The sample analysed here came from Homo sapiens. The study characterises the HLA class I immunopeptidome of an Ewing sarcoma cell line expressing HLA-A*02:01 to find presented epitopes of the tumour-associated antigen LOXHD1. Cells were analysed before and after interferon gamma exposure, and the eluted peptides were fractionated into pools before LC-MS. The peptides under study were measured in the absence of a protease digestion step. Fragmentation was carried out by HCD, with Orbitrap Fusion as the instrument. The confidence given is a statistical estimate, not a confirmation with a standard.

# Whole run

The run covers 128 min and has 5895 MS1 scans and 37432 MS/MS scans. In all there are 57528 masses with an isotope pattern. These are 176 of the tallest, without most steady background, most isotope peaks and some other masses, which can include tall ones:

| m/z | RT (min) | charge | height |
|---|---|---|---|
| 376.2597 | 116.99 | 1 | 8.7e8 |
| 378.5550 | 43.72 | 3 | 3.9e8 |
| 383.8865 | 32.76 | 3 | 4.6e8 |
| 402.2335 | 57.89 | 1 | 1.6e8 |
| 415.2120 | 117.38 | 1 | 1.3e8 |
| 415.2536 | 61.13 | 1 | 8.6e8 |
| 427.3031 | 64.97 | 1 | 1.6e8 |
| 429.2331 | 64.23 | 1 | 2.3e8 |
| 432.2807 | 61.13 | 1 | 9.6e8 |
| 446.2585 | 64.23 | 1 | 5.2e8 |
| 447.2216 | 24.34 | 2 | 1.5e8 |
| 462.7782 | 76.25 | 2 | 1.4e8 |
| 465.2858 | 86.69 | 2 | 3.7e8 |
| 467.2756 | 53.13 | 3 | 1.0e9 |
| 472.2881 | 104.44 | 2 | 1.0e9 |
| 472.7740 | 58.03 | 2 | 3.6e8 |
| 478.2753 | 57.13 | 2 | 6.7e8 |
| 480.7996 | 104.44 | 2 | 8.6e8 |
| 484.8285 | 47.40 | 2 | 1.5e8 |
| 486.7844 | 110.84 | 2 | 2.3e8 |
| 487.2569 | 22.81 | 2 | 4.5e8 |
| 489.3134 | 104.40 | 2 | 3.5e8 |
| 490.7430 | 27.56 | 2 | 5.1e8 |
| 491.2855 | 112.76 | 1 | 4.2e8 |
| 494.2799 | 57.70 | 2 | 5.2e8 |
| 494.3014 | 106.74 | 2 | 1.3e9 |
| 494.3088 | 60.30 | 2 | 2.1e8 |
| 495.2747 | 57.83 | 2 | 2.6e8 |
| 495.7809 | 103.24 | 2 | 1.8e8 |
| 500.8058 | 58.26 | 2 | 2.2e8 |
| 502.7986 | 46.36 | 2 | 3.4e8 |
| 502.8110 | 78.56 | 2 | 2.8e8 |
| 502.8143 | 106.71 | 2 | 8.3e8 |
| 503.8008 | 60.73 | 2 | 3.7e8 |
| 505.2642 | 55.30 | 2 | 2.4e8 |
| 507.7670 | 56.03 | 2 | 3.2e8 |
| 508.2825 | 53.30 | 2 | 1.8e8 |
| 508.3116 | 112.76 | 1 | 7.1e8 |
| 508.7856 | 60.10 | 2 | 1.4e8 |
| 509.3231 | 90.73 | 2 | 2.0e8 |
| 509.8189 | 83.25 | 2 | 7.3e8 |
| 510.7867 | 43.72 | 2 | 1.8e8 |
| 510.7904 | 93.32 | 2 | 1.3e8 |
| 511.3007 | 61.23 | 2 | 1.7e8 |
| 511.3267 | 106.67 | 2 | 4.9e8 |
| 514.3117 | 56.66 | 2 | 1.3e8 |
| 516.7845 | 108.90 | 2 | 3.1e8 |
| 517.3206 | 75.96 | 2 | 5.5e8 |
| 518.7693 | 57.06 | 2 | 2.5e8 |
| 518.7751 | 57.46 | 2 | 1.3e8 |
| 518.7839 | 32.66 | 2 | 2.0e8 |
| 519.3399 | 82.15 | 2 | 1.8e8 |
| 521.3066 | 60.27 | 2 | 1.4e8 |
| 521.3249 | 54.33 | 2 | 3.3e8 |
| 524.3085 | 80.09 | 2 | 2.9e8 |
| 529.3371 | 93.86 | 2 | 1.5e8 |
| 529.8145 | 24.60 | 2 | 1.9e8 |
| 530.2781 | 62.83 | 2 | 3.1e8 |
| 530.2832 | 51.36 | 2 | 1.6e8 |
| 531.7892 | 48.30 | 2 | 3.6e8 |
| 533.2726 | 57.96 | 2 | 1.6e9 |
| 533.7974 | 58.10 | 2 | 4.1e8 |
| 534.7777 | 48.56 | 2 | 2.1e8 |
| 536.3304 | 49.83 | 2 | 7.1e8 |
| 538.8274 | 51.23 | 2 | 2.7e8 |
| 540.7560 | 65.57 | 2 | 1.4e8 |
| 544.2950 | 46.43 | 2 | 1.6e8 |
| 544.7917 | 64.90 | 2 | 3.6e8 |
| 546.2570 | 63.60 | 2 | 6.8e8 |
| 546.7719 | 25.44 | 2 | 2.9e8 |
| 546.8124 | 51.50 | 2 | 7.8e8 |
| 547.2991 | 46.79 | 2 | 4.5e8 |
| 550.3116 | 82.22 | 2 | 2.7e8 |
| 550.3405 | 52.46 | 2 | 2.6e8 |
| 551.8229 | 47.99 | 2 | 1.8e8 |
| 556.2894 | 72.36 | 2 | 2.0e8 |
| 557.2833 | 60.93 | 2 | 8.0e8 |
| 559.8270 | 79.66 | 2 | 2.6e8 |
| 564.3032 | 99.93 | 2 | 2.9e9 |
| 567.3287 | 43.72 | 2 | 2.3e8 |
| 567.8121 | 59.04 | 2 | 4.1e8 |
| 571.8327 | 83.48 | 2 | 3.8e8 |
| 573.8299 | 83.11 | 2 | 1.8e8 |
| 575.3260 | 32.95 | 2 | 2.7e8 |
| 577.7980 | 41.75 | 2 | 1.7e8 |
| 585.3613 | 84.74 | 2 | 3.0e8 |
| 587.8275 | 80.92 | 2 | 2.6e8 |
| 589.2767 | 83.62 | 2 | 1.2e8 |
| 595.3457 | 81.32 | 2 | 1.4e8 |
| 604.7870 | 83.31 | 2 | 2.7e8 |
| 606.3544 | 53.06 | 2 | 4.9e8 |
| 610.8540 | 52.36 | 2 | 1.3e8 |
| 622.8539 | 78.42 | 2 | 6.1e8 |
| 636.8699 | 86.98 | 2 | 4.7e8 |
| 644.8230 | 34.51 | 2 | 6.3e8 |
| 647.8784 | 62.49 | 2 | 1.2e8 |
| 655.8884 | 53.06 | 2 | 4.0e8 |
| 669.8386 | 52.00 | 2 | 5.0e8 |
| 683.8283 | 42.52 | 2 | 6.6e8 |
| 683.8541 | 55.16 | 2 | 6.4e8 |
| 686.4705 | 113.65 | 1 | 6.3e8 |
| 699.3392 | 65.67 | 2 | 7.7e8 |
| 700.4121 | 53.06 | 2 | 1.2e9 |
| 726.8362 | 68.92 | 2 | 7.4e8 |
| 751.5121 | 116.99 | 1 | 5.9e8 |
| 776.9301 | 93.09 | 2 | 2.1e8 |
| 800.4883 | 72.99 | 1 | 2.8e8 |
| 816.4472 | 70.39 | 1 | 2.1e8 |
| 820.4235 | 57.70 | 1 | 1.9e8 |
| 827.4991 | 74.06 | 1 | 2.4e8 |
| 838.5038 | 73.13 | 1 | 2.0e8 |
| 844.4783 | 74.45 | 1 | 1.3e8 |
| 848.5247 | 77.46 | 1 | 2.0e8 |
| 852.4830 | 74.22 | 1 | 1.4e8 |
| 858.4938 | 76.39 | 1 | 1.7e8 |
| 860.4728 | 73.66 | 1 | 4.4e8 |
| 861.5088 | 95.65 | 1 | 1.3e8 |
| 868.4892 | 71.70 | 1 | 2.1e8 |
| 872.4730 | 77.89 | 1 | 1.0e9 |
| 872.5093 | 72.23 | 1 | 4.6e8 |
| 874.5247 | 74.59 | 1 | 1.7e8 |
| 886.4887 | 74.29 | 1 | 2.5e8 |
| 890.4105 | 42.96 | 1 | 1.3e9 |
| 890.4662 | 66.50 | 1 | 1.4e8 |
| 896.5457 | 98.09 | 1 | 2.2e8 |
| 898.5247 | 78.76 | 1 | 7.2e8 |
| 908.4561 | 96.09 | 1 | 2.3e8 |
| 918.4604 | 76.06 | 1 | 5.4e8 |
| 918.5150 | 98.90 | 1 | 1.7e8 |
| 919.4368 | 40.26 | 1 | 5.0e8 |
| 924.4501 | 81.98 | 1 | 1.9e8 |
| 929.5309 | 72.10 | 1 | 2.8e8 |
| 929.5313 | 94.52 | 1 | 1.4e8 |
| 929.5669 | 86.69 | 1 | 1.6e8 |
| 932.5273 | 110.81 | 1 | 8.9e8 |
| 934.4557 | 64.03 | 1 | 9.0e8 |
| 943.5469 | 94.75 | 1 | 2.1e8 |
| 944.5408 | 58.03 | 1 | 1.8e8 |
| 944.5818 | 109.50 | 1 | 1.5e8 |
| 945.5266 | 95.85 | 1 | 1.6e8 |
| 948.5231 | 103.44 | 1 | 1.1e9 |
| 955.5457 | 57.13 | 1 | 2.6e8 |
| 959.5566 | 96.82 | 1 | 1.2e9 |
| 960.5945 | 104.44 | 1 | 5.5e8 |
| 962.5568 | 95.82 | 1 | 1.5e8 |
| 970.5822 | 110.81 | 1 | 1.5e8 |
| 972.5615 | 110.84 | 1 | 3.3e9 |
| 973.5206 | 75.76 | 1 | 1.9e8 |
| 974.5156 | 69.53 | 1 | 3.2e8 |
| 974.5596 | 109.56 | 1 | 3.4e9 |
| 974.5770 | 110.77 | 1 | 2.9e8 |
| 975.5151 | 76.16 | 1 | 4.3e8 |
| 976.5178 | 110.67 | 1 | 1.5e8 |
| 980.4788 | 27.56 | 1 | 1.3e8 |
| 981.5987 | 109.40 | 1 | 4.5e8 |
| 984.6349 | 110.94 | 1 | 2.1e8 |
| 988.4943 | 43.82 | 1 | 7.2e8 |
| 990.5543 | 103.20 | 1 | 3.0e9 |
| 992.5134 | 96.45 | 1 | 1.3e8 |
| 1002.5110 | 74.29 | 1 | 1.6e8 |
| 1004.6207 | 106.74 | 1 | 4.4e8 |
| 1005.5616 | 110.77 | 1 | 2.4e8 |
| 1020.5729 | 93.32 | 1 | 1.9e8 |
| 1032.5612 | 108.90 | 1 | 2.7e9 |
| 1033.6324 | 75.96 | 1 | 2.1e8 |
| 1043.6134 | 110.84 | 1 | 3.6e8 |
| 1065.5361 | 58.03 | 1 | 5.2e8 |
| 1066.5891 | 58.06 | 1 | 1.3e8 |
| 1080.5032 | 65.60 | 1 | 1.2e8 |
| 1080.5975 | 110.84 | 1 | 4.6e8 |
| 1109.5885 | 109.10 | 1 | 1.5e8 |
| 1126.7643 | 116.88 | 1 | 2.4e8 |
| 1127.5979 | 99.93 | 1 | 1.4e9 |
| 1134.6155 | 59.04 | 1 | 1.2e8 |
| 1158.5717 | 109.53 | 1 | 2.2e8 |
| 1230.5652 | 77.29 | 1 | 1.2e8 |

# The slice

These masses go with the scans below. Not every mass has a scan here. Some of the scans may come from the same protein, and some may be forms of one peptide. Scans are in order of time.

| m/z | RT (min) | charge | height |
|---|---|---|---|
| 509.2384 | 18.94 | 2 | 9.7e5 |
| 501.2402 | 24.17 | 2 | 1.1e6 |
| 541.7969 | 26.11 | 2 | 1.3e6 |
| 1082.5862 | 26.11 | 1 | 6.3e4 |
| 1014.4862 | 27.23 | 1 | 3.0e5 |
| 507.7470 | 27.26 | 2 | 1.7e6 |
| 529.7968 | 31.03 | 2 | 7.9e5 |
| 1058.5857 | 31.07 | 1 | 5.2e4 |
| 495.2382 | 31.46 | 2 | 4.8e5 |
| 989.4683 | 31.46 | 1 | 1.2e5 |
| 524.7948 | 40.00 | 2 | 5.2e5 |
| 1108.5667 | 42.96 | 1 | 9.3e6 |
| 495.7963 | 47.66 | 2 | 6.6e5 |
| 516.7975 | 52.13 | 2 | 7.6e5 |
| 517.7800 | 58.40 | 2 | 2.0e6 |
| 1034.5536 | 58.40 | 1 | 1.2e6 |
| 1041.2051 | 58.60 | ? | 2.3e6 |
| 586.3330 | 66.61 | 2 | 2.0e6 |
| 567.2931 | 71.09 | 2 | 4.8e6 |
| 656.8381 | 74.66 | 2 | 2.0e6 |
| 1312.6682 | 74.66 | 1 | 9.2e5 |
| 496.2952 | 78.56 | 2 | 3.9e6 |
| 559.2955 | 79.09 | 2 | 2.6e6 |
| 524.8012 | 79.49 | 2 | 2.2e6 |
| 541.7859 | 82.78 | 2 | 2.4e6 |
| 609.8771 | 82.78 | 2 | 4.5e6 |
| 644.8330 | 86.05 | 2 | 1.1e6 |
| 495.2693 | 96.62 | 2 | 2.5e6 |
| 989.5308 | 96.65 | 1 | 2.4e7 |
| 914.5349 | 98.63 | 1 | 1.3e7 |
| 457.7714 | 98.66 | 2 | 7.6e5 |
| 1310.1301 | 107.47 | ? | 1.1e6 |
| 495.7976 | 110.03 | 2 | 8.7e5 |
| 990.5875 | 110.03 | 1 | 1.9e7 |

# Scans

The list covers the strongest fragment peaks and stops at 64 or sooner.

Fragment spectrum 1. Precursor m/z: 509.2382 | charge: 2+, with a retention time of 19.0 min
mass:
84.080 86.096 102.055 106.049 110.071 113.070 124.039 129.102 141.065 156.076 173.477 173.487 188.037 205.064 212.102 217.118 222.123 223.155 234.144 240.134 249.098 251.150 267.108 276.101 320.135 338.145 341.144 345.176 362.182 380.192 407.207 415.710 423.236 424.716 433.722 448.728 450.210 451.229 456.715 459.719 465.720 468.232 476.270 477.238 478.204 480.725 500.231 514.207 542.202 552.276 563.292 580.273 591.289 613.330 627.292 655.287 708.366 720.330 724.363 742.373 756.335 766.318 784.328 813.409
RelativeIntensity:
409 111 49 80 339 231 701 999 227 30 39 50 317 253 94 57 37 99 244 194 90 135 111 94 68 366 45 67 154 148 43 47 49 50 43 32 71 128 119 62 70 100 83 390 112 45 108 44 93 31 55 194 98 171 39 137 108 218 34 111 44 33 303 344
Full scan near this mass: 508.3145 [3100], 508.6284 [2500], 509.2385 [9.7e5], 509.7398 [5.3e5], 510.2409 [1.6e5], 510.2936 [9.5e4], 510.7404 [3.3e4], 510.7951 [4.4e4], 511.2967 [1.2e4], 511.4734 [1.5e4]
First choice: GM(+15.99)AEHLEKS
Match confidence: high
Annotated peaks: y1 = 106.049 | y2 = 234.144 | y4 = 476.270 | y5 = 613.330 | y6 = 742.373 | y7 = 813.409 | y7++ = 407.207 | y8++ = 480.725 | b2 = 205.064 | b3 = 276.101 | b5 = 542.202 | b6 = 655.287 | b7 = 784.328 | b8++ = 456.715 | y2-NH3 = 217.118 | y3-H2O = 345.176 | y6-H2O = 724.363 | y8-CH4SO++ = 448.728 | b2-CH4SO = 141.065 | b3-CH4SO = 212.102 | b4-CH4SO = 341.144 | b5-CH4SO = 478.204 | b6-CH4SO = 591.289 | b7-CH4SO = 720.330 | b7-H2O = 766.318 | a5 = 514.207 | a6 = 627.292 | a7 = 756.335 | precursor-CH4SO++ = 477.238 | precursor-H2O++ = 500.231 | int. AEH-H2O = 320.135 | int. AEH = 338.145 | int. EHL-H2O = 362.182 | int. EHL = 380.192 | int. AEHL = 451.229 | imm. K-NH3 = 84.080 | imm. L/I = 86.096 | imm. E = 102.055 | imm. H = 110.071

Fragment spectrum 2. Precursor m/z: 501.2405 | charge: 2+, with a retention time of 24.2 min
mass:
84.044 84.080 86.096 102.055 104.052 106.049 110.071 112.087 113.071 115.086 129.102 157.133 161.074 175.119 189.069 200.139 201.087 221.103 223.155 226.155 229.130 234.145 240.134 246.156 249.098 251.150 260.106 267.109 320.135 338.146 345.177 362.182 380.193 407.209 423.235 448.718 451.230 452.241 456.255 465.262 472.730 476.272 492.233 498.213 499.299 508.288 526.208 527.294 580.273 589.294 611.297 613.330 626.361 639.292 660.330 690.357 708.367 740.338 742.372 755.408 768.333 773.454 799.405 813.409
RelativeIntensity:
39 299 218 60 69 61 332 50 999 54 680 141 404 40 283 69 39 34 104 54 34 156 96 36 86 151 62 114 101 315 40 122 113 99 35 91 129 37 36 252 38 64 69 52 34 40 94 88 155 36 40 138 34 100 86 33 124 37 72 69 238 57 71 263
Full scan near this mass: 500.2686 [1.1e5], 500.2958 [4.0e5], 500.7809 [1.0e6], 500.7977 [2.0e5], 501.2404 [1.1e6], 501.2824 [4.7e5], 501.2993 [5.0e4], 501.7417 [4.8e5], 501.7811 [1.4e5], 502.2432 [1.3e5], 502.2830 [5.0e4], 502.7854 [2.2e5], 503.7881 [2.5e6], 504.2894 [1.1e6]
Relative to scan 1, this peptide measures about 16.00 Da lighter. Recurring here: that scan's y1, y2, y4, y5, y6, y7 and y7++. Shifted by that mass: that scan's b2 to 189.069, b3 to 260.106, b5 to 526.208, b6 to 639.292, b7 to 768.333.
First choice: GMAEHLEKS
Match confidence: high
Annotated peaks: y1 = 106.049 | y2 = 234.145 | y4 = 476.272 | y5 = 613.330 | y6 = 742.372 | y7 = 813.409 | y7++ = 407.209 | y8++ = 472.730 | b2 = 189.069 | b3 = 260.106 | b5 = 526.208 | b6 = 639.292 | b7 = 768.333 | b8++ = 448.718 | y3-H2O = 345.177 | a2 = 161.074 | a5 = 498.213 | a6 = 611.297 | a7 = 740.338 | precursor-H2O++ = 492.233 | int. AEH-H2O = 320.135 | int. AEH = 338.146 | int. EHL-H2O = 362.182 | int. EHL = 380.193 | int. AEHL = 451.230 | int. HLEK = 508.288 | imm. E-H2O = 84.044 | imm. K-NH3 = 84.080 | imm. L/I = 86.096 | imm. E = 102.055 | imm. M = 104.052 | imm. H = 110.071
Looks chimeric with: ALRGEVERA (2+), giving y2 = 246.156 | b5 = 527.294 | b6 = 626.361 | y6 = 660.330 | b7 = 755.408

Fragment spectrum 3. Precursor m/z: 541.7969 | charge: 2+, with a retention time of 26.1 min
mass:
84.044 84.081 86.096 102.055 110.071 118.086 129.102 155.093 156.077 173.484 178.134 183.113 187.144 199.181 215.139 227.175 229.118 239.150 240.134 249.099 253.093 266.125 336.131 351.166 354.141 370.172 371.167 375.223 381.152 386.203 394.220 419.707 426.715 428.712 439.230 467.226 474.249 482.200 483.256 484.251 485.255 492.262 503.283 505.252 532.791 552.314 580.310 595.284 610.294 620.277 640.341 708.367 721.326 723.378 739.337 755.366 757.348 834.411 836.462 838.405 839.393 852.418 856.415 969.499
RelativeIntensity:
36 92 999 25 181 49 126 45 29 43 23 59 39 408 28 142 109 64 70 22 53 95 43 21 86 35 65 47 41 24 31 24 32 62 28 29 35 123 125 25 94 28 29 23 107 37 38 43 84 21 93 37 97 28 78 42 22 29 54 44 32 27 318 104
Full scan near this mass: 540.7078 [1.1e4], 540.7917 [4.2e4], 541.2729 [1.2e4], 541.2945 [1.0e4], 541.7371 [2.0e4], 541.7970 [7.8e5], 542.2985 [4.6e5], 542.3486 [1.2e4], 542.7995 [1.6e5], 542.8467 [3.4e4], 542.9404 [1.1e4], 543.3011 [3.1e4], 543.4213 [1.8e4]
First choice: ILTDHQKEV
Match confidence: high
Annotated peaks: y1 = 118.086 | y3 = 375.223 | y4 = 503.283 | y5 = 640.341 | y6 = 755.366 | y7 = 856.415 | y7++ = 428.712 | y8 = 969.499 | y8++ = 485.255 | b2 = 227.175 | b5 = 580.310 | b6 = 708.367 | b7 = 836.462 | b8++ = 483.256 | y2-H2O = 229.118 | y7-H2O = 838.405 | y7-NH3 = 839.393 | y7-H2O++ = 419.707 | b8-H2O++ = 474.249 | a2 = 199.181 | a5 = 552.314 | precursor-H2O++ = 532.791 | int. LT-CO = 187.144 | int. LT = 215.139 | int. DH = 253.093 | int. HQ = 266.125 | int. TDH-H2O = 336.131 | int. TDH = 354.141 | int. DHQ = 381.152 | int. QKE = 386.203 | int. HQK = 394.220 | int. LTDH = 467.226 | int. TDHQ = 482.200 | imm. E-H2O = 84.044 | imm. K-NH3 = 84.081 | imm. L/I = 86.096 | imm. E = 102.055 | imm. H = 110.071

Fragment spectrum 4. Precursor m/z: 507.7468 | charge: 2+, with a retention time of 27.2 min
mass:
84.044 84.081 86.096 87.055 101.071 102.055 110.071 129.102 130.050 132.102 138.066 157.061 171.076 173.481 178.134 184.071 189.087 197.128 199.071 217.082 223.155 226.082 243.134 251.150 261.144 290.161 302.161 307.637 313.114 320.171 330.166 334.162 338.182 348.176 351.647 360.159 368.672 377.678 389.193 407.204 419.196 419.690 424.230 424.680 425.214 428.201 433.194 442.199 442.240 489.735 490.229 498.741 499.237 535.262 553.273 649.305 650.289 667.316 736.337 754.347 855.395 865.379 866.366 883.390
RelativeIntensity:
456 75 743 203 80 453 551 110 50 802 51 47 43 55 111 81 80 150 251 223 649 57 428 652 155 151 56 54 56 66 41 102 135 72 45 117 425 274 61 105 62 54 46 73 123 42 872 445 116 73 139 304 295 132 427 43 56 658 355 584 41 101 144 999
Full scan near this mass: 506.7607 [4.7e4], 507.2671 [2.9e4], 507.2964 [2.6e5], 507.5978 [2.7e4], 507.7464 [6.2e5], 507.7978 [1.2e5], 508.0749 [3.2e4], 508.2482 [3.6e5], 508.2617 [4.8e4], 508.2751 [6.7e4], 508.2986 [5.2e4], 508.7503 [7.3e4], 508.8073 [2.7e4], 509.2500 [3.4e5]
First choice: HISSQNSEL
Match confidence: high
Annotated peaks: y1 = 132.102 | y2 = 261.144 | y3 = 348.176 | b2 = 251.150 | b3 = 338.182 | b4 = 425.214 | b5 = 553.273 | b6 = 667.316 | b6++ = 334.162 | b7 = 754.347 | b7++ = 377.678 | b8 = 883.390 | b8++ = 442.199 | y2-H2O = 243.134 | y3-H2O = 330.166 | b3-H2O = 320.171 | b4-H2O = 407.204 | b5-H2O = 535.262 | b6-H2O = 649.305 | b6-NH3 = 650.289 | b7-H2O = 736.337 | b7-H2O++ = 368.672 | b8-H2O = 865.379 | b8-NH3 = 866.366 | b8-H2O++ = 433.194 | a2 = 223.155 | a8 = 855.395 | precursor-H2O++ = 498.741 | precursor-NH3++ = 499.237 | int. SE-CO = 189.087 | int. SE-H2O = 199.071 | int. SE = 217.082 | imm. E-H2O = 84.044 | imm. L/I = 86.096 | imm. N = 87.055 | imm. Q = 101.071 | imm. E = 102.055 | imm. H = 110.071

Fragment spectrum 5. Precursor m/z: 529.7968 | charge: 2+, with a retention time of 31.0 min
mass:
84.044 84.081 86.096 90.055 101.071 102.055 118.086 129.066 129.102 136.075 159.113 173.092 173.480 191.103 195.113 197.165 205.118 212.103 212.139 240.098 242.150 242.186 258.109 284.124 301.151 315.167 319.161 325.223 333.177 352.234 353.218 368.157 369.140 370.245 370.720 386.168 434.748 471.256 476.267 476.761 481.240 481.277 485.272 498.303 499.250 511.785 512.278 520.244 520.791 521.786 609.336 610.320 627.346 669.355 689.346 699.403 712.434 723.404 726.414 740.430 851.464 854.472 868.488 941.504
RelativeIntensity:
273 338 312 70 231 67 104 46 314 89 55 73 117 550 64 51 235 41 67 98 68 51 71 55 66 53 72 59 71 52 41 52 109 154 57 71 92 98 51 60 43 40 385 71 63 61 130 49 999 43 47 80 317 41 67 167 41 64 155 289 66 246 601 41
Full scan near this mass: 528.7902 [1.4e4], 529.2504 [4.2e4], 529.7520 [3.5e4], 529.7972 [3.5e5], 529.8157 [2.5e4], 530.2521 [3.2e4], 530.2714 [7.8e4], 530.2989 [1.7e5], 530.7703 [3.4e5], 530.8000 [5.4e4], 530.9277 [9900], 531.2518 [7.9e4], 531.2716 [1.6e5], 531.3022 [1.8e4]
First choice: KIQQELQTA
Match confidence: high
Annotated peaks: y1 = 90.055 | y2 = 191.103 | y3 = 319.161 | y6 = 689.346 | b2 = 242.186 | b3 = 370.245 | b4 = 498.303 | b5 = 627.346 | b6 = 740.430 | b6++ = 370.720 | b7 = 868.488 | b7++ = 434.748 | b8++ = 485.272 | y2-H2O = 173.092 | y3-H2O = 301.151 | b3-H2O = 352.234 | b3-NH3 = 353.218 | b4-NH3 = 481.277 | b5-H2O = 609.336 | b5-NH3 = 610.320 | b6-NH3 = 723.404 | b7-NH3 = 851.464 | b8-H2O++ = 476.267 | b8-NH3++ = 476.761 | a6 = 712.434 | precursor-H2O++ = 520.791 | int. QE-H2O = 240.098 | int. IQ = 242.150 | int. QE = 258.109 | int. QQE-H2O = 368.157 | int. QQE = 386.168 | int. IQQE = 499.250 | imm. E-H2O = 84.044 | imm. K-NH3 = 84.081 | imm. L/I = 86.096 | imm. Q = 101.071 | imm. E = 102.055

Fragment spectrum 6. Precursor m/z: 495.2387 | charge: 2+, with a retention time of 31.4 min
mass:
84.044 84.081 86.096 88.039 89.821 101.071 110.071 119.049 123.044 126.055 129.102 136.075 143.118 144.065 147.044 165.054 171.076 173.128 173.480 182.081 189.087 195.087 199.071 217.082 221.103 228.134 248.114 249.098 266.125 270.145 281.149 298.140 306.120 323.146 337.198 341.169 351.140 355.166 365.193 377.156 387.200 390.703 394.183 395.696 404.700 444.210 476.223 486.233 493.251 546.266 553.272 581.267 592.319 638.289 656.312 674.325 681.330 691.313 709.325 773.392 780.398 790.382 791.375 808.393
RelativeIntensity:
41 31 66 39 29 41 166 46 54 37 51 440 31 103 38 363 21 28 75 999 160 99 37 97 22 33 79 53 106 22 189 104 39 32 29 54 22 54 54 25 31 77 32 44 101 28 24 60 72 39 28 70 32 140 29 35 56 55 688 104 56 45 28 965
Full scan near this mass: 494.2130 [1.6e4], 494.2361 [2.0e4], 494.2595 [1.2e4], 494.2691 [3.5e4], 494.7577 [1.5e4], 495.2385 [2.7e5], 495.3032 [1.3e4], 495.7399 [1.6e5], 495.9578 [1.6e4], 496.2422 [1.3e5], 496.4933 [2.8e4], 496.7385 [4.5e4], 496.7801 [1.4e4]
First choice: DTVQHGAVY
Match confidence: high
Annotated peaks: y1 = 182.081 | y2 = 281.149 | y5 = 546.266 | y6 = 674.325 | y7 = 773.392 | y7++ = 387.200 | b2 = 217.082 | b4 = 444.210 | b5 = 581.267 | b6 = 638.289 | b7 = 709.325 | b7++ = 355.166 | b8 = 808.393 | b8++ = 404.700 | b2-H2O = 199.071 | b3-H2O = 298.140 | b7-H2O = 691.313 | b8-H2O = 790.382 | b8-NH3 = 791.375 | b8-H2O++ = 395.696 | a1 = 88.039 | a2 = 189.087 | a5 = 553.272 | a7 = 681.330 | a8 = 780.398 | precursor-H2O++ = 486.233 | int. HG = 195.087 | int. VQ = 228.134 | int. QH = 266.125 | int. QHG = 323.146 | int. VQH = 365.193 | int. QHGA = 394.183 | imm. Q-NH3 = 84.044 | imm. Q = 101.071 | imm. H = 110.071 | imm. Y = 136.075

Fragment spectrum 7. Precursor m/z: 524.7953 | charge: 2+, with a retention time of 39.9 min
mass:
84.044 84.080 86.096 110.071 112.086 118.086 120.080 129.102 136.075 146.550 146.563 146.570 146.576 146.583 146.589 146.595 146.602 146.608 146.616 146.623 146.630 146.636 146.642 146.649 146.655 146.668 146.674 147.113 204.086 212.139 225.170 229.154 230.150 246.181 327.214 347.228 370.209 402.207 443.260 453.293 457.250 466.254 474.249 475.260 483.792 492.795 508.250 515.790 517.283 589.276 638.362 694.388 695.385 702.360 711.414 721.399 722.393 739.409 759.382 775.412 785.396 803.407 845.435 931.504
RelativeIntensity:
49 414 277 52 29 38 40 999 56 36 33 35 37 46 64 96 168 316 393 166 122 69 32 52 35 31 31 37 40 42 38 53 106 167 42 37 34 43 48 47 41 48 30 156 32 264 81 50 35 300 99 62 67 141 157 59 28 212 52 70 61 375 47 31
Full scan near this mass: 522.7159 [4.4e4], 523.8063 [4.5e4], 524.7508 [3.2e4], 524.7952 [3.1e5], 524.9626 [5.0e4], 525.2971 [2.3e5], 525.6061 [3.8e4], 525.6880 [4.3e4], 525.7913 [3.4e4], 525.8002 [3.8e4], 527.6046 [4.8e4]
First choice: RLGM(+15.99)DLTKV
Match confidence: high
Annotated peaks: y1 = 118.086 | y2 = 246.181 | y3 = 347.228 | b3 = 327.214 | b4 = 474.249 | b5 = 589.276 | b6 = 702.360 | b7 = 803.407 | b7++ = 402.207 | b8 = 931.504 | b8++ = 466.254 | y2-NH3 = 229.154 | b6-CH4SO = 638.362 | b7-CH4SO = 739.409 | b7-H2O = 785.396 | b8-H2O++ = 457.250 | a7 = 775.412 | precursor-CH4SO++ = 492.795 | precursor-H2O++ = 515.790 | imm. K-NH3 = 84.080 | imm. L/I = 86.096 | imm. R-NH3 = 112.086

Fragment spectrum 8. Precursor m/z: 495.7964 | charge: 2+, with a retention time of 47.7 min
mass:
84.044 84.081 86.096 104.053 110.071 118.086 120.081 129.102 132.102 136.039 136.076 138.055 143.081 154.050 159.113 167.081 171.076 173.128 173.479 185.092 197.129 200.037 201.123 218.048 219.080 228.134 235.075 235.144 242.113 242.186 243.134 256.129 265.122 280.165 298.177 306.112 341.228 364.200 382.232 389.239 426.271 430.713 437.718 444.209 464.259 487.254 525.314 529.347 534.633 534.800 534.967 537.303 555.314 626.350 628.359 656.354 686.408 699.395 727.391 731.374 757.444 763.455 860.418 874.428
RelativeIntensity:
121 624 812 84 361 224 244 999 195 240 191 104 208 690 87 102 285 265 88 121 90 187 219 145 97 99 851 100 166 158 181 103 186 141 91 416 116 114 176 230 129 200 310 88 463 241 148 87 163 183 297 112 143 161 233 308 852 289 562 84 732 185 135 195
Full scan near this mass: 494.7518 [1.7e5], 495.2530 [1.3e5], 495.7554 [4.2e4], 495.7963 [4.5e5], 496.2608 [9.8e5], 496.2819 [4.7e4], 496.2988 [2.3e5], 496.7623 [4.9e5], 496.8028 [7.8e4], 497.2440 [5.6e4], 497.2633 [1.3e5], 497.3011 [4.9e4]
First choice: none found
Part of the spectrum fits: SM(+15.99)APSLKEL (2+), giving y1 = 132.102 | b2 = 235.075 | b3 = 306.112 | y3 = 389.239 | y6 = 686.408 | b7 = 731.374 | y7 = 757.444 | b8 = 860.418

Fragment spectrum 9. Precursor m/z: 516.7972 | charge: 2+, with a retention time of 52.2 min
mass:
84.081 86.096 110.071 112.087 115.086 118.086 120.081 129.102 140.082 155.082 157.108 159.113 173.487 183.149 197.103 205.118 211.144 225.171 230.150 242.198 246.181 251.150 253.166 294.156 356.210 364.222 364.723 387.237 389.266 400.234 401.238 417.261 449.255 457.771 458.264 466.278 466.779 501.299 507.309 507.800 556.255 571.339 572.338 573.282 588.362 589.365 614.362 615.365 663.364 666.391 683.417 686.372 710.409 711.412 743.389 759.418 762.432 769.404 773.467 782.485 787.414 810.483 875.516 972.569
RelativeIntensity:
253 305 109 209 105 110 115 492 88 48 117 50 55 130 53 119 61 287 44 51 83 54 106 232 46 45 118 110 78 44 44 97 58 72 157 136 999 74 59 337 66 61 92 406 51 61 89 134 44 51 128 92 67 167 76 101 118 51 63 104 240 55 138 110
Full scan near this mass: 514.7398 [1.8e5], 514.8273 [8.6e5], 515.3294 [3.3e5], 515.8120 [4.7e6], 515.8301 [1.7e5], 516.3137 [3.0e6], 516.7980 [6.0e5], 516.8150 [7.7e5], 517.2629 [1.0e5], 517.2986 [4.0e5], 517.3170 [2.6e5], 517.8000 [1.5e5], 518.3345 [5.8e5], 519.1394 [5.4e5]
Compared with scan 7, this peptide measures about 16.00 Da lighter. Shared peaks include that scan's y1 and y2. Moved by the same mass: scan 7's b5 to 573.282, b6 to 686.372, b7 to 787.414.
First choice: RLGMDLTKV
Match confidence: high
Annotated peaks: y1 = 118.086 | y2 = 246.181 | b5 = 573.282 | b6 = 686.372 | b7 = 787.414 | b2-NH3 = 253.166 | b5-NH3 = 556.255 | b7-H2O = 769.404 | b8-H2O++ = 449.255 | a2 = 242.198 | a7 = 759.418 | int. DLTK = 458.264 | imm. K-NH3 = 84.081 | imm. L/I = 86.096 | imm. R-NH3 = 112.087

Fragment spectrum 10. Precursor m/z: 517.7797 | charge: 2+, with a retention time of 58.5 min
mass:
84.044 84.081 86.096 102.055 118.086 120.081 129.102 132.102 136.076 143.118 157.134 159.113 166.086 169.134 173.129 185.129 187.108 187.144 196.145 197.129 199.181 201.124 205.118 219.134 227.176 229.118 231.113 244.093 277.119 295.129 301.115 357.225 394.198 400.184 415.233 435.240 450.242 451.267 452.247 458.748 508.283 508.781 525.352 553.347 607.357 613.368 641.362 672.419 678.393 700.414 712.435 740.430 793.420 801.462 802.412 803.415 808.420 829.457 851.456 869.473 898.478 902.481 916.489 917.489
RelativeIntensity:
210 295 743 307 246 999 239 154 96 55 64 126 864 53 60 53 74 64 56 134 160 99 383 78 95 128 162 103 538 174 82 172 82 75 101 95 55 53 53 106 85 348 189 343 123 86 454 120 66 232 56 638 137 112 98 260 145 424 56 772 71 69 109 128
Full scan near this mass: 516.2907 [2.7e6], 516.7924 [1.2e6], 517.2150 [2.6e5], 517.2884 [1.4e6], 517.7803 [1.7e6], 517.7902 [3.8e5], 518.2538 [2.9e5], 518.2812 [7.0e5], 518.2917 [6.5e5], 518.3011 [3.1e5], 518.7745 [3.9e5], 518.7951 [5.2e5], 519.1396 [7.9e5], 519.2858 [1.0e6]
First choice: KLNEGVVEF
Match confidence: fairly high
Annotated peaks: y1 = 166.086 | y2 = 295.129 | y3 = 394.198 | b6 = 641.362 | b7 = 740.430 | b8 = 869.473 | b8++ = 435.240 | y2-H2O = 277.119 | b8-H2O = 851.456 | a6 = 613.368 | a7 = 712.435 | int. VE-CO = 201.124 | int. VE = 229.118 | int. NE = 244.093 | int. NEG = 301.115 | int. NEGV = 400.184 | imm. E-H2O = 84.044 | imm. K-NH3 = 84.081 | imm. L/I = 86.096 | imm. E = 102.055 | imm. F = 120.081

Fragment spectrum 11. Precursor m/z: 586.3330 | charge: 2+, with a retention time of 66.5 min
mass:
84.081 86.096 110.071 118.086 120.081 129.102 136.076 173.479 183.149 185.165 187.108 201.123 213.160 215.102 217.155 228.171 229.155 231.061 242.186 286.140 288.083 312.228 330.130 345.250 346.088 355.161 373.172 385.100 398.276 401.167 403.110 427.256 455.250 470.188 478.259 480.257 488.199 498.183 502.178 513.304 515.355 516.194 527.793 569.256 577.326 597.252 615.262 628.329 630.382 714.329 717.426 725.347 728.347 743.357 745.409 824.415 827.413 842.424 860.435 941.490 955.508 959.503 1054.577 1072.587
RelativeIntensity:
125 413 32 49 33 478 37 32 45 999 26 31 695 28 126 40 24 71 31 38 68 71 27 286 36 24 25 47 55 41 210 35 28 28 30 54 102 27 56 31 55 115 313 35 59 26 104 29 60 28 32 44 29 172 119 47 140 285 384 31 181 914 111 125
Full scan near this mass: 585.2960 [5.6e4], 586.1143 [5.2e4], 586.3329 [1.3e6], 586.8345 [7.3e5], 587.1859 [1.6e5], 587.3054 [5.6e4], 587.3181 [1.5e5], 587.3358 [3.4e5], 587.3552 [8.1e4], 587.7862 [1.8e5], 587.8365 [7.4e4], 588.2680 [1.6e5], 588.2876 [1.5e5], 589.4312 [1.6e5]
First choice: VLVDDDGIKVV
Match confidence: high
Annotated peaks: y1 = 118.086 | y2 = 217.155 | y3 = 345.250 | y5 = 515.355 | y6 = 630.382 | y7 = 745.409 | y8 = 860.435 | y9 = 959.503 | y9++ = 480.257 | y10 = 1072.587 | b2 = 213.160 | b3 = 312.228 | b4 = 427.256 | b7 = 714.329 | b8 = 827.413 | b9 = 955.508 | b9++ = 478.259 | b10 = 1054.577 | b10++ = 527.793 | y8-H2O = 842.424 | y9-H2O = 941.490 | a2 = 185.165 | precursor-H2O++ = 577.326 | int. VD-CO = 187.108 | int. VD = 215.102 | int. KV = 228.171 | int. DD = 231.061 | int. IK = 242.186 | int. DGI = 286.140 | int. DDG = 288.083 | int. VDD = 330.130 | int. DDD = 346.088 | int. GIKV = 398.276 | int. DDGI = 401.167 | int. DDDG = 403.110 | imm. K-NH3 = 84.081 | imm. L/I = 86.096

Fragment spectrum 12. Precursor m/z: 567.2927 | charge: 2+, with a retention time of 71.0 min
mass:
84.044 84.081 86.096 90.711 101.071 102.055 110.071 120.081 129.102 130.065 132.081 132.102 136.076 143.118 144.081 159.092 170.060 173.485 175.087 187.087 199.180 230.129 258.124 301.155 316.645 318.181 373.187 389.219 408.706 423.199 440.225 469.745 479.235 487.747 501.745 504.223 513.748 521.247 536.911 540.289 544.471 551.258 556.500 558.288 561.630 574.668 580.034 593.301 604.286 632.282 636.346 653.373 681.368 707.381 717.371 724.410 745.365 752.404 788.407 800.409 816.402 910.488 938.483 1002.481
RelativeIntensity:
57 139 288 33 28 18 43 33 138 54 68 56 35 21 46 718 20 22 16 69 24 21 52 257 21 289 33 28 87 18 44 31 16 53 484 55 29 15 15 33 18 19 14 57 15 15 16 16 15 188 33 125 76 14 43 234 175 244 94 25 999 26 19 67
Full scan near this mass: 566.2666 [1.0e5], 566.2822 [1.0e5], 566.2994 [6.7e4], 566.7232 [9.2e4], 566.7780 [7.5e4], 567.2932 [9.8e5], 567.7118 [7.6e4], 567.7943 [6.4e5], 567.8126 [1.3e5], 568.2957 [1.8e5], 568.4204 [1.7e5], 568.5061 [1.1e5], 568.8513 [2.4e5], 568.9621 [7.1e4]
First choice: RM(+15.99)AEQLAWL
Match confidence: high
Annotated peaks: y1 = 132.102 | y2 = 318.181 | y3 = 389.219 | b4 = 504.223 | b5 = 632.282 | b5++ = 316.645 | b6 = 745.365 | b6++ = 373.187 | b7 = 816.402 | b7++ = 408.706 | b8 = 1002.481 | b8++ = 501.745 | b4-CH4SO = 440.225 | b6-CH4SO = 681.368 | b7-CH4SO = 752.404 | b8-CH4SO = 938.483 | a5 = 604.286 | a6 = 717.371 | a7 = 788.407 | precursor-H2O++ = 558.288 | int. AW-CO = 230.129 | int. AW = 258.124 | imm. E-H2O = 84.044 | imm. L/I = 86.096 | imm. Q = 101.071 | imm. E = 102.055 | imm. W = 159.092

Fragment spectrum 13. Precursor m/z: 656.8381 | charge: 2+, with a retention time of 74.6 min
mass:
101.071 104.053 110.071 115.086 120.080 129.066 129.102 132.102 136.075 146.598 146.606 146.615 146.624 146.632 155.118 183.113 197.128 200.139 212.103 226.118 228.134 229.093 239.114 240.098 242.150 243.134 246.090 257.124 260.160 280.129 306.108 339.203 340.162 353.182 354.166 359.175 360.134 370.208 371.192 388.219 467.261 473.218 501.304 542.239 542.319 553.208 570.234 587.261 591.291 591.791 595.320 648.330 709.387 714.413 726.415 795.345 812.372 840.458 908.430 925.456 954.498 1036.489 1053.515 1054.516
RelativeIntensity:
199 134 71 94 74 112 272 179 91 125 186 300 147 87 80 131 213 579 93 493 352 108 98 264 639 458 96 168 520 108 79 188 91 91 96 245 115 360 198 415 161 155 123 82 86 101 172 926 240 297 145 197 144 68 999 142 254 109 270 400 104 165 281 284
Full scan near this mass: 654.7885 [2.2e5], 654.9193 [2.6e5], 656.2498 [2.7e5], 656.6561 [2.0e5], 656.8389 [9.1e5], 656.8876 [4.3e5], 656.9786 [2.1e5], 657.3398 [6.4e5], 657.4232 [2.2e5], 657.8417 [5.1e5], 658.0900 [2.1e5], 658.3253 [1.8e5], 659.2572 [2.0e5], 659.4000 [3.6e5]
First choice: NLMNNPQIQQL
Match confidence: high
Annotated peaks: y1 = 132.102 | y2 = 260.160 | y3 = 388.219 | y4 = 501.304 | y6 = 726.415 | y7 = 840.458 | y8 = 954.498 | b2 = 228.134 | b3 = 359.175 | b4 = 473.218 | b5 = 587.261 | b7 = 812.372 | b8 = 925.456 | b9 = 1053.515 | y2-H2O = 242.150 | y2-NH3 = 243.134 | y3-H2O = 370.208 | y3-NH3 = 371.192 | y6-NH3 = 709.387 | b5-NH3 = 570.234 | b7-NH3 = 795.345 | b8-NH3 = 908.430 | b9-NH3 = 1036.489 | a2 = 200.139 | precursor-NH3++ = 648.330 | int. NP = 212.103 | int. PQ = 226.118 | int. NN = 229.093 | int. MN = 246.090 | int. QQ = 257.124 | int. PQI = 339.203 | int. NPQ = 340.162 | int. MNN = 360.134 | int. PQIQ = 467.261 | int. PQIQQ = 595.320 | imm. Q = 101.071 | imm. M = 104.053 | b9 isotope = 1054.516

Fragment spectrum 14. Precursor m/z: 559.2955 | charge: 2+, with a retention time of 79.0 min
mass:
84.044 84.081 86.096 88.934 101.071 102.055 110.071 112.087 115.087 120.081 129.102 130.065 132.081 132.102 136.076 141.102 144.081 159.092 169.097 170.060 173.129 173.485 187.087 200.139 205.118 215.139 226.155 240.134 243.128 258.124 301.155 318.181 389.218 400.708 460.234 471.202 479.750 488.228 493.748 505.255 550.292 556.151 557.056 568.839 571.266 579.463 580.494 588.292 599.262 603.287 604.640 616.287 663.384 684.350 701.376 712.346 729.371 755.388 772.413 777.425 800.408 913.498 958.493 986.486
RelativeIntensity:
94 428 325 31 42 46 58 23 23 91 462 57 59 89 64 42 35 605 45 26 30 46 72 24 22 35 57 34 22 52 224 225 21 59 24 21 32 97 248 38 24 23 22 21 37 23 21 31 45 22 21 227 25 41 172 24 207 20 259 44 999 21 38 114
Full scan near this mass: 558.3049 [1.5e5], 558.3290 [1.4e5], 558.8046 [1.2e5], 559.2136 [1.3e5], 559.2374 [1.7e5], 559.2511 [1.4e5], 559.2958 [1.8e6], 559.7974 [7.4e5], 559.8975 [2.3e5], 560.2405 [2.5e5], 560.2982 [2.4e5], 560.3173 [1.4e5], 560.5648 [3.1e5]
Against scan 12, the neutral mass is about 15.99 Da lighter. The peaks in common include that scan's y1, y2 and y3. Moved by the same mass, divided by the ion's charge: that scan's b4 to 488.228, b5 to 616.287, b6 to 729.371, b7 to 800.408, b7++ to 400.708.
First choice: RMAEQLAWL
Match confidence: high
Annotated peaks: y1 = 132.102 | y2 = 318.181 | y3 = 389.218 | b4 = 488.228 | b5 = 616.287 | b6 = 729.371 | b7 = 800.408 | b7++ = 400.708 | b8 = 986.486 | b8++ = 493.748 | b4-NH3 = 471.202 | b5-NH3 = 599.262 | b6-NH3 = 712.346 | a4 = 460.234 | a5 = 588.292 | a6 = 701.376 | a7 = 772.413 | a8 = 958.493 | precursor-H2O++ = 550.292 | int. AW = 258.124 | imm. E-H2O = 84.044 | imm. L/I = 86.096 | imm. Q = 101.071 | imm. E = 102.055 | imm. R-NH3 = 112.087 | imm. W = 159.092

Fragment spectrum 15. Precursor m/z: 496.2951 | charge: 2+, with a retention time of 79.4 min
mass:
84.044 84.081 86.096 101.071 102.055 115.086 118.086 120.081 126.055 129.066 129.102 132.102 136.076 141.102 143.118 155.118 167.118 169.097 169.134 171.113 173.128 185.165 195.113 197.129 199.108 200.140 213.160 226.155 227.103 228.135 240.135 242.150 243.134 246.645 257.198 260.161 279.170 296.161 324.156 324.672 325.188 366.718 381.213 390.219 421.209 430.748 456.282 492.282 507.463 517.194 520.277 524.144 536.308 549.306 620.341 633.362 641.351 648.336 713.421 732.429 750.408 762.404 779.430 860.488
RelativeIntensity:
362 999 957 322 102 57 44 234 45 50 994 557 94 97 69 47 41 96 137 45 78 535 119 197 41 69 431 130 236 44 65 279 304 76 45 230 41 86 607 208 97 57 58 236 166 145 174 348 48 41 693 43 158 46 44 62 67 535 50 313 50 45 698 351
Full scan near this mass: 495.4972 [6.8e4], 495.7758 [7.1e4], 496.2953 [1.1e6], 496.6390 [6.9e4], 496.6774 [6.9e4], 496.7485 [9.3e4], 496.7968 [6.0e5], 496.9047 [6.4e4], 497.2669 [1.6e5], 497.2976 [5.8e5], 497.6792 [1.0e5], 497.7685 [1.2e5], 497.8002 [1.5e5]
First choice: VLPPEPVQL
Match confidence: high
Annotated peaks: y1 = 132.102 | y2 = 260.161 | y4 = 456.282 | y7 = 779.430 | b2 = 213.160 | b5 = 536.308 | b6 = 633.362 | b7 = 732.429 | b8 = 860.488 | y2-H2O = 242.150 | y2-NH3 = 243.134 | y7-NH3 = 762.404 | a2 = 185.165 | int. PPE = 324.156 | int. PVQ = 325.188 | int. PPEP = 421.209 | int. PPEPV = 520.277 | int. PPEPVQ = 648.336 | imm. E-H2O = 84.044 | imm. L/I = 86.096 | imm. Q = 101.071 | imm. E = 102.055

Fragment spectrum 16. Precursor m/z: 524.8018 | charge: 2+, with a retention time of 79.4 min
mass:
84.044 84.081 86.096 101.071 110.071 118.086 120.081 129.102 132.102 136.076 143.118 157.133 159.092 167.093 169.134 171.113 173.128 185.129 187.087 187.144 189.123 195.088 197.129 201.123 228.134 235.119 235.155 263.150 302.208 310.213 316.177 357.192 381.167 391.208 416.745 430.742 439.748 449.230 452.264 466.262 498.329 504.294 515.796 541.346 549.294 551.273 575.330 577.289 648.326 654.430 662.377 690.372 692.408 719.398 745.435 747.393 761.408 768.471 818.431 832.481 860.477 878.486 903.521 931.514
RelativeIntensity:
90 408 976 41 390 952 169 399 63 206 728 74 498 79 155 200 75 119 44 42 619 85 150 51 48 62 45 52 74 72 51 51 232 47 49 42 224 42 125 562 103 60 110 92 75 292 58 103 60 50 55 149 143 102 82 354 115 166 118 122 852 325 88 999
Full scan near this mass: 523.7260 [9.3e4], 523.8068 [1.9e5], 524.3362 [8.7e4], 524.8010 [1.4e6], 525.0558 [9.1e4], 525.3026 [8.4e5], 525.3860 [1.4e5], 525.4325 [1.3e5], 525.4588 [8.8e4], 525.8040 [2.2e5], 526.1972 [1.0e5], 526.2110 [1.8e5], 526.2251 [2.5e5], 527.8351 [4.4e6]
First choice: GLWGHPVLAV
Match confidence: high
Annotated peaks: y1 = 118.086 | y2 = 189.123 | y3 = 302.208 | y5 = 498.329 | y7 = 692.408 | y8 = 878.486 | y8++ = 439.748 | b2 = 171.113 | b3 = 357.192 | b5 = 551.273 | b6 = 648.326 | b7 = 747.393 | b8 = 860.477 | b8++ = 430.742 | b9 = 931.514 | b9++ = 466.262 | a2 = 143.118 | a7 = 719.398 | a8 = 832.481 | a9 = 903.521 | precursor-H2O++ = 515.796 | int. LA-CO = 157.133 | int. GH-CO = 167.093 | int. PV-CO = 169.134 | int. LA = 185.129 | int. GH = 195.088 | int. PV = 197.129 | int. HP = 235.119 | int. PVL = 310.213 | int. WGH = 381.167 | int. GHPV = 391.208 | imm. L/I = 86.096 | imm. H = 110.071 | imm. W = 159.092

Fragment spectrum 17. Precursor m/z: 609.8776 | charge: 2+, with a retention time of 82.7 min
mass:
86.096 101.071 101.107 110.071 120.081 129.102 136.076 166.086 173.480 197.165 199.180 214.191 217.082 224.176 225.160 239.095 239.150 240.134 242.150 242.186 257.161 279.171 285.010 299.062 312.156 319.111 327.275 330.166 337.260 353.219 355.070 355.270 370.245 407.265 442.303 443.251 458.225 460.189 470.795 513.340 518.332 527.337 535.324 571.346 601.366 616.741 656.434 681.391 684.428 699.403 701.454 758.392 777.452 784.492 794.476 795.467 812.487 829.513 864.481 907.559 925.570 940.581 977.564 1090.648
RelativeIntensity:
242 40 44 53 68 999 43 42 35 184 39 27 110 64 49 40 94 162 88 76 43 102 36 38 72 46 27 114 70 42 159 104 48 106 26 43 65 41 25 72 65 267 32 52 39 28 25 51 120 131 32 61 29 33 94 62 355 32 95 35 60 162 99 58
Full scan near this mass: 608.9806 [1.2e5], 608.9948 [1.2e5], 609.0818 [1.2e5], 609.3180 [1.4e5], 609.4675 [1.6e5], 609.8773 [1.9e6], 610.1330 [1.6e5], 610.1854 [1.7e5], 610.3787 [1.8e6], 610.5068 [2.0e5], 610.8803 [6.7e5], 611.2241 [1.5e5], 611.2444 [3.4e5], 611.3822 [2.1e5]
First choice: KLISELQKLF
Match confidence: high
Annotated peaks: y1 = 166.086 | y2 = 279.171 | y3 = 407.265 | y4 = 535.324 | y6 = 777.452 | y7 = 864.481 | y8 = 977.564 | y9 = 1090.648 | b2 = 242.186 | b3 = 355.270 | b4 = 442.303 | b5 = 571.346 | b6 = 684.428 | b7 = 812.487 | b8 = 940.581 | b8++ = 470.795 | b9++ = 527.337 | b2-H2O = 224.176 | b2-NH3 = 225.160 | b3-H2O = 337.260 | b7-H2O = 794.476 | b7-NH3 = 795.467 | b9-H2O++ = 518.332 | a1 = 101.107 | a2 = 214.191 | a3 = 327.275 | a6 = 656.434 | a7 = 784.492 | precursor-NH3++ = 601.366 | int. SE = 217.082 | int. LQ = 242.150 | int. QK = 257.161 | int. ISE-H2O = 312.156 | int. ISE = 330.166 | int. LQK = 370.245 | int. LISE = 443.251 | int. SELQ = 458.225 | imm. L/I = 86.096 | imm. Q = 101.071 | imm. F = 120.081

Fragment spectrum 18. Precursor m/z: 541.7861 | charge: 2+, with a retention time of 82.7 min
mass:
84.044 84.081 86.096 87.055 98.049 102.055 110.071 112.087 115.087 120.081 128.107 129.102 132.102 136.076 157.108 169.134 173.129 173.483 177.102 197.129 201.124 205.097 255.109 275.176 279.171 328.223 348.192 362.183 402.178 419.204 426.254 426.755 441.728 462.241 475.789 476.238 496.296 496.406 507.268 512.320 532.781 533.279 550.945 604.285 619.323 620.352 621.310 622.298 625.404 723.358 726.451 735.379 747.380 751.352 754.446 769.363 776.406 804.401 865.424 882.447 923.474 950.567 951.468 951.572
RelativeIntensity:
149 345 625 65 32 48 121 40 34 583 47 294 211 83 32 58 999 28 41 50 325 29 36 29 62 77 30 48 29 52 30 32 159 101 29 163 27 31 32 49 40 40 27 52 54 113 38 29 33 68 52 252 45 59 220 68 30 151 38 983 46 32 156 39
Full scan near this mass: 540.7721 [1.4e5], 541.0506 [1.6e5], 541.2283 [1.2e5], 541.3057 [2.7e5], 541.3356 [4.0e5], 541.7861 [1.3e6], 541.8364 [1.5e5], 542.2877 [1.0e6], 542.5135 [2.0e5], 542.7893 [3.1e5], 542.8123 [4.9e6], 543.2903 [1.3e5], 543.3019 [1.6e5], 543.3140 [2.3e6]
First choice: SLFDRQGFL
Match confidence: high
Annotated peaks: y1 = 132.102 | y2 = 279.171 | y5 = 620.352 | y6 = 735.379 | y7 = 882.447 | y7++ = 441.728 | b2 = 201.124 | b3 = 348.192 | b5 = 619.323 | b6 = 747.380 | b7 = 804.401 | b8 = 951.468 | b8++ = 476.238 | y7-NH3 = 865.424 | a2 = 173.129 | a7 = 776.406 | a8 = 923.474 | precursor-H2O++ = 532.781 | int. GF-CO = 177.102 | int. GF = 205.097 | int. FDR = 419.204 | imm. Q-NH3 = 84.044 | imm. L/I = 86.096 | imm. R-NH3 = 112.087 | imm. F = 120.081 | precursor-H2O++ isotope = 533.279

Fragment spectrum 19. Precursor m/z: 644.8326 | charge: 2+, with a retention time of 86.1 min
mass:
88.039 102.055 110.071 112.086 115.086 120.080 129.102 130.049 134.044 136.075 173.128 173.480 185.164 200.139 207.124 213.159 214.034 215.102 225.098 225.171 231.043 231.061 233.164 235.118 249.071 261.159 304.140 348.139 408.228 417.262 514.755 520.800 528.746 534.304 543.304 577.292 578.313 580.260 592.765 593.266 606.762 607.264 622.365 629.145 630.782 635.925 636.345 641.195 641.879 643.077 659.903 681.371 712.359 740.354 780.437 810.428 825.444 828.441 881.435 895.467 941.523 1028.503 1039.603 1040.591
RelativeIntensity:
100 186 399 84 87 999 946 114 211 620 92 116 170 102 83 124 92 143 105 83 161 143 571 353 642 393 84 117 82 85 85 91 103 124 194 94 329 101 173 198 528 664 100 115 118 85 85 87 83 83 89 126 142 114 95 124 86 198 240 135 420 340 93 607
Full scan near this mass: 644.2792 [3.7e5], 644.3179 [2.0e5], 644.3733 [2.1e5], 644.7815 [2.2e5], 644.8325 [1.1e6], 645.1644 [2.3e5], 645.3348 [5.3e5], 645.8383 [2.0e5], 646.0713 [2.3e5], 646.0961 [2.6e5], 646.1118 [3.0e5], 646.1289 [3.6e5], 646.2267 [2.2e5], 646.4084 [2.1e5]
First choice: FLFPHSVLVDD
Match confidence: high
Annotated peaks: y1 = 134.044 | y2 = 249.071 | y3 = 348.139 | y8 = 881.435 | y9 = 1028.503 | y9++ = 514.755 | b2 = 261.159 | b3 = 408.228 | b7 = 828.441 | b8 = 941.523 | b9 = 1040.591 | b9++ = 520.800 | b10++ = 578.313 | y2-H2O = 231.061 | b7-H2O = 810.428 | a2 = 233.164 | int. VL-CO = 185.164 | int. PH-CO = 207.124 | int. VL = 213.159 | int. VD = 215.102 | int. HS = 225.098 | int. PH = 235.118 | int. PHSVL = 534.304 | imm. D = 88.039 | imm. H = 110.071 | imm. F = 120.080

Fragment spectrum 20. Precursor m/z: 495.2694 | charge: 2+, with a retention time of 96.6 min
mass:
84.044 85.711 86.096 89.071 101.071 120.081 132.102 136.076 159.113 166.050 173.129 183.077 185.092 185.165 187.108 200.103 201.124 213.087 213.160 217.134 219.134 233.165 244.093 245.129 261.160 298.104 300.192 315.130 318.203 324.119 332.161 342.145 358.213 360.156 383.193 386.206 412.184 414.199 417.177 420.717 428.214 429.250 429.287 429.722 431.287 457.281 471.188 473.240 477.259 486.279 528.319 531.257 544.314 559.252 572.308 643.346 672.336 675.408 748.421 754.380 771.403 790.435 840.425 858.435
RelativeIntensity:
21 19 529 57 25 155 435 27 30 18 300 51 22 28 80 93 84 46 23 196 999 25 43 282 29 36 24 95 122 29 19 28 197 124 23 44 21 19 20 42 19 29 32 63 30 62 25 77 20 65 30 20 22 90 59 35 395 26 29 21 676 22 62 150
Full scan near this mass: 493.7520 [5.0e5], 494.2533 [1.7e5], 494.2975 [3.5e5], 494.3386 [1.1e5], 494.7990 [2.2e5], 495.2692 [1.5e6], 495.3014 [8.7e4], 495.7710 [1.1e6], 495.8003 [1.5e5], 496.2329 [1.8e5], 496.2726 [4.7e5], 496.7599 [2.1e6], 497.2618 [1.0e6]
First choice: AQDPFLVSI
Match confidence: high
Annotated peaks: y1 = 132.102 | y2 = 219.134 | y3 = 318.203 | y4 = 431.287 | y6 = 675.408 | y7 = 790.435 | b2 = 200.103 | b3 = 315.130 | b4 = 412.184 | b5 = 559.252 | b6 = 672.336 | b7 = 771.403 | b8 = 858.435 | y2-H2O = 201.124 | y3-H2O = 300.192 | b2-NH3 = 183.077 | b3-NH3 = 298.104 | b7-NH3 = 754.380 | b8-H2O = 840.425 | a5 = 531.257 | int. VS-CO = 159.113 | int. DP-CO = 185.092 | int. LV-CO = 185.165 | int. VS = 187.108 | int. DP = 213.087 | int. LV = 213.160 | int. PF-CO = 217.134 | int. FL-CO = 233.165 | int. QD = 244.093 | int. PF = 245.129 | int. FL = 261.160 | int. PFL = 358.213 | int. DPF = 360.156 | int. PFLV = 457.281 | int. DPFL = 473.240 | int. PFLVS = 544.314 | imm. Q-NH3 = 84.044 | imm. L/I = 86.096 | imm. Q = 101.071 | imm. F = 120.081

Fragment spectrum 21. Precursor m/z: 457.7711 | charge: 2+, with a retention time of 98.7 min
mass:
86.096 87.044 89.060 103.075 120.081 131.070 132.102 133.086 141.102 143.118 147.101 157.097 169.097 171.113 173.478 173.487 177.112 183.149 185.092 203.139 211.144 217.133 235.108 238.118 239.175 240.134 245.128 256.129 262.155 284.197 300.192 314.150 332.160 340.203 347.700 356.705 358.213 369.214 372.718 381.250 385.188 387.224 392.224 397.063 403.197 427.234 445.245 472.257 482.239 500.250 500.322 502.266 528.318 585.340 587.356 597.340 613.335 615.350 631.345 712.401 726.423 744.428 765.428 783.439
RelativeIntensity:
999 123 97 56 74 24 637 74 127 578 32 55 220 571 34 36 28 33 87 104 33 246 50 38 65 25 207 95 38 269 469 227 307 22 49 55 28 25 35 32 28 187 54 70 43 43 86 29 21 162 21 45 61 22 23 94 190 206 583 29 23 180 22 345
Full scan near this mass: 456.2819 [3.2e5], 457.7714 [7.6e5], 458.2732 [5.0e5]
First choice: AVLPFSPAL
Match confidence: high
Annotated peaks: y1 = 132.102 | y2 = 203.139 | y3 = 300.192 | y4 = 387.224 | y6 = 631.345 | y7 = 744.428 | b2 = 171.113 | b3 = 284.197 | b4 = 381.250 | b5 = 528.318 | b6 = 615.350 | b7 = 712.401 | b8 = 783.439 | y4-H2O = 369.214 | y6-H2O = 613.335 | y7-H2O = 726.423 | b6-H2O = 597.340 | b8-H2O = 765.428 | a2 = 143.118 | a5 = 500.322 | a6 = 587.356 | int. PA-CO = 141.102 | int. SP-CO = 157.097 | int. PA = 169.097 | int. LP-CO = 183.149 | int. SP = 185.092 | int. LP = 211.144 | int. PF-CO = 217.133 | int. FS = 235.108 | int. SPA-H2O = 238.118 | int. PF = 245.128 | int. SPA = 256.129 | int. PFS-H2O = 314.150 | int. PFS = 332.160 | int. LPF = 358.213 | int. FSPA = 403.197 | int. LPFS = 445.245 | int. PFSPA = 500.250 | imm. L/I = 86.096 | imm. F = 120.081

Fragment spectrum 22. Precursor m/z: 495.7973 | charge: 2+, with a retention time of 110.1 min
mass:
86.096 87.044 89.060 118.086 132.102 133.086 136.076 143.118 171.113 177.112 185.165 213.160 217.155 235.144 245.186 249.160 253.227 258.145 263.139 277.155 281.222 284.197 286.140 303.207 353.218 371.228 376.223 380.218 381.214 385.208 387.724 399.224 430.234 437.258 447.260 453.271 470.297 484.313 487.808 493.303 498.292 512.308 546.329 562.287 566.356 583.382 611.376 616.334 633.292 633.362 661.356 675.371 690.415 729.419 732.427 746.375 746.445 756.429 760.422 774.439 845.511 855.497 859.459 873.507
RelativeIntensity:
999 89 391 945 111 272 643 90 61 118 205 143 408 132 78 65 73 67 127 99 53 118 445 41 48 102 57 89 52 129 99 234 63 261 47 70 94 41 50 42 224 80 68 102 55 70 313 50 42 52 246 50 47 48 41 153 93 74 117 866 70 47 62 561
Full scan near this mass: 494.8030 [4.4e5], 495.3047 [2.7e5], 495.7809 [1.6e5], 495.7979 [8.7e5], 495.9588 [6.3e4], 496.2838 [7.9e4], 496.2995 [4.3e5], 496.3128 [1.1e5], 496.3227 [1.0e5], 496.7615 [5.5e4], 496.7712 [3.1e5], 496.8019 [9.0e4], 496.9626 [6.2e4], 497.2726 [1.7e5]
First choice: VLDGLLYVV
Match confidence: high
Annotated peaks: y1 = 118.086 | y2 = 217.155 | y3 = 380.218 | y4 = 493.303 | b2 = 213.160 | b4 = 385.208 | b5 = 498.292 | b6 = 611.376 | b7 = 774.439 | b8 = 873.507 | y7-H2O = 760.422 | b7-H2O = 756.429 | b8-H2O = 855.497 | a2 = 185.165 | a5 = 470.297 | a6 = 583.382 | a7 = 746.445 | a8 = 845.511 | int. GL-CO = 143.118 | int. GL = 171.113 | int. YV-CO = 235.144 | int. LY-CO = 249.160 | int. YV = 263.139 | int. LY = 277.155 | int. GLL = 284.197 | int. LDG = 286.140 | int. LYV = 376.223 | int. LDGL = 399.224 | int. GLLY = 447.260 | imm. L/I = 86.096 | imm. Y = 136.076

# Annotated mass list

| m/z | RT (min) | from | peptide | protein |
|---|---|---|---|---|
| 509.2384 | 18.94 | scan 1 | GM(+15.99)AEHLEKS | RIF1 |
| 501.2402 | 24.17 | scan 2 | GMAEHLEKS | RIF1 |
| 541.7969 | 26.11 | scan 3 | ILTDHQKEV | RIF1 |
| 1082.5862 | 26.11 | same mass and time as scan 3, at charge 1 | ILTDHQKEV | RIF1 |
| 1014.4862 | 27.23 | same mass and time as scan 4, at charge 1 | HISSQNSEL | RIF1 |
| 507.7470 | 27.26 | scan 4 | HISSQNSEL | RIF1 |
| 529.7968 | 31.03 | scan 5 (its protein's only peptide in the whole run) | KIQQELQTA | CHMP4A (rests on one peptide) |
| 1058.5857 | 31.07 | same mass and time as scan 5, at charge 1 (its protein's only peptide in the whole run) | KIQQELQTA | CHMP4A (rests on one peptide) |
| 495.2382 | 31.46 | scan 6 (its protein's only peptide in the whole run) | DTVQHGAVY | SDE2 (rests on one peptide) |
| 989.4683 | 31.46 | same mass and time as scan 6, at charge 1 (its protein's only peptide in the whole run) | DTVQHGAVY | SDE2 (rests on one peptide) |
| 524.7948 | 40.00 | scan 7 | RLGM(+15.99)DLTKV | OSBPL9 |
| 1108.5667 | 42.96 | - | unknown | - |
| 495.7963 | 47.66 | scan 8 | unknown | - |
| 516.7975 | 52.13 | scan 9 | RLGMDLTKV | OSBPL9 |
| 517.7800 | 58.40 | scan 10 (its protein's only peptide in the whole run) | KLNEGVVEF | SRSF5 (rests on one peptide) |
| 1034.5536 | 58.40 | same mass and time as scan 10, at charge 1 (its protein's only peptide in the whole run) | KLNEGVVEF | SRSF5 (rests on one peptide) |
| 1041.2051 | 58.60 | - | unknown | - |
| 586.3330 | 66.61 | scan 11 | VLVDDDGIKVV | TMEM106C |
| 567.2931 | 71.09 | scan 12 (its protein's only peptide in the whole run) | RM(+15.99)AEQLAWL | BRF2 (rests on one peptide) |
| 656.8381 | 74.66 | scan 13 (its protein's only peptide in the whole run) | NLMNNPQIQQL | SGTA (rests on one peptide) |
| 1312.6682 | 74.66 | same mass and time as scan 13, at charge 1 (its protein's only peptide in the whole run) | NLMNNPQIQQL | SGTA (rests on one peptide) |
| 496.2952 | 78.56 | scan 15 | VLPPEPVQL | OSBPL9 |
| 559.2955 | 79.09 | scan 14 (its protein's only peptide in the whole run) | RMAEQLAWL | BRF2 (rests on one peptide) |
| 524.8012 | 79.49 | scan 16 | GLWGHPVLAV | DENND4C |
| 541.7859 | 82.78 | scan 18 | SLFDRQGFL | DENND4C |
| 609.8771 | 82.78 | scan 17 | KLISELQKLF | RIF1 |
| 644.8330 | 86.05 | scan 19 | FLFPHSVLVDD | TMEM106C |
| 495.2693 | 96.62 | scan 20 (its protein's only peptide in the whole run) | AQDPFLVSI | FAM124A (rests on one peptide) |
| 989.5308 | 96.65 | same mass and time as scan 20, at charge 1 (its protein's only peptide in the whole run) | AQDPFLVSI | FAM124A (rests on one peptide) |
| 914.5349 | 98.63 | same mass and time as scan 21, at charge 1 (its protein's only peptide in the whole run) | AVLPFSPAL | RAD9A (rests on one peptide) |
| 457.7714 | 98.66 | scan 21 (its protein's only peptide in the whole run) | AVLPFSPAL | RAD9A (rests on one peptide) |
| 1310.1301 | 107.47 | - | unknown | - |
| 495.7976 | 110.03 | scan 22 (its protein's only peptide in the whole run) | VLDGLLYVV | KLHL21 (rests on one peptide) |
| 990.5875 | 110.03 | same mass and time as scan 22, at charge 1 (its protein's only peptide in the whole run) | VLDGLLYVV | KLHL21 (rests on one peptide) |

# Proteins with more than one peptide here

- Scans 1, 2, 3, 4 and 17: 4 peptides of Telomere-associated protein RIF1 (RIF1, Q5UIP0). These scans cover residues 63-71, 232-241, 1063-1071 and 1140-1148 of its 2472 residues.
- Scans 7, 9 and 15: 2 peptides of Oxysterol-binding protein-related protein 9 (OSBPL9, Q96SU4). These scans cover residues 221-229 and 383-391 of its 736 residues.
- Scans 11 and 19: 2 peptides of Transmembrane protein 106C (TMEM106C, Q9BVX2). These scans cover residues 105-121 of its 250 residues.
- Scans 16 and 18: 2 peptides of DENN domain-containing protein 4C (DENND4C, Q5VZ89). These scans cover residues 597-605 and 831-840 of its 1909 residues.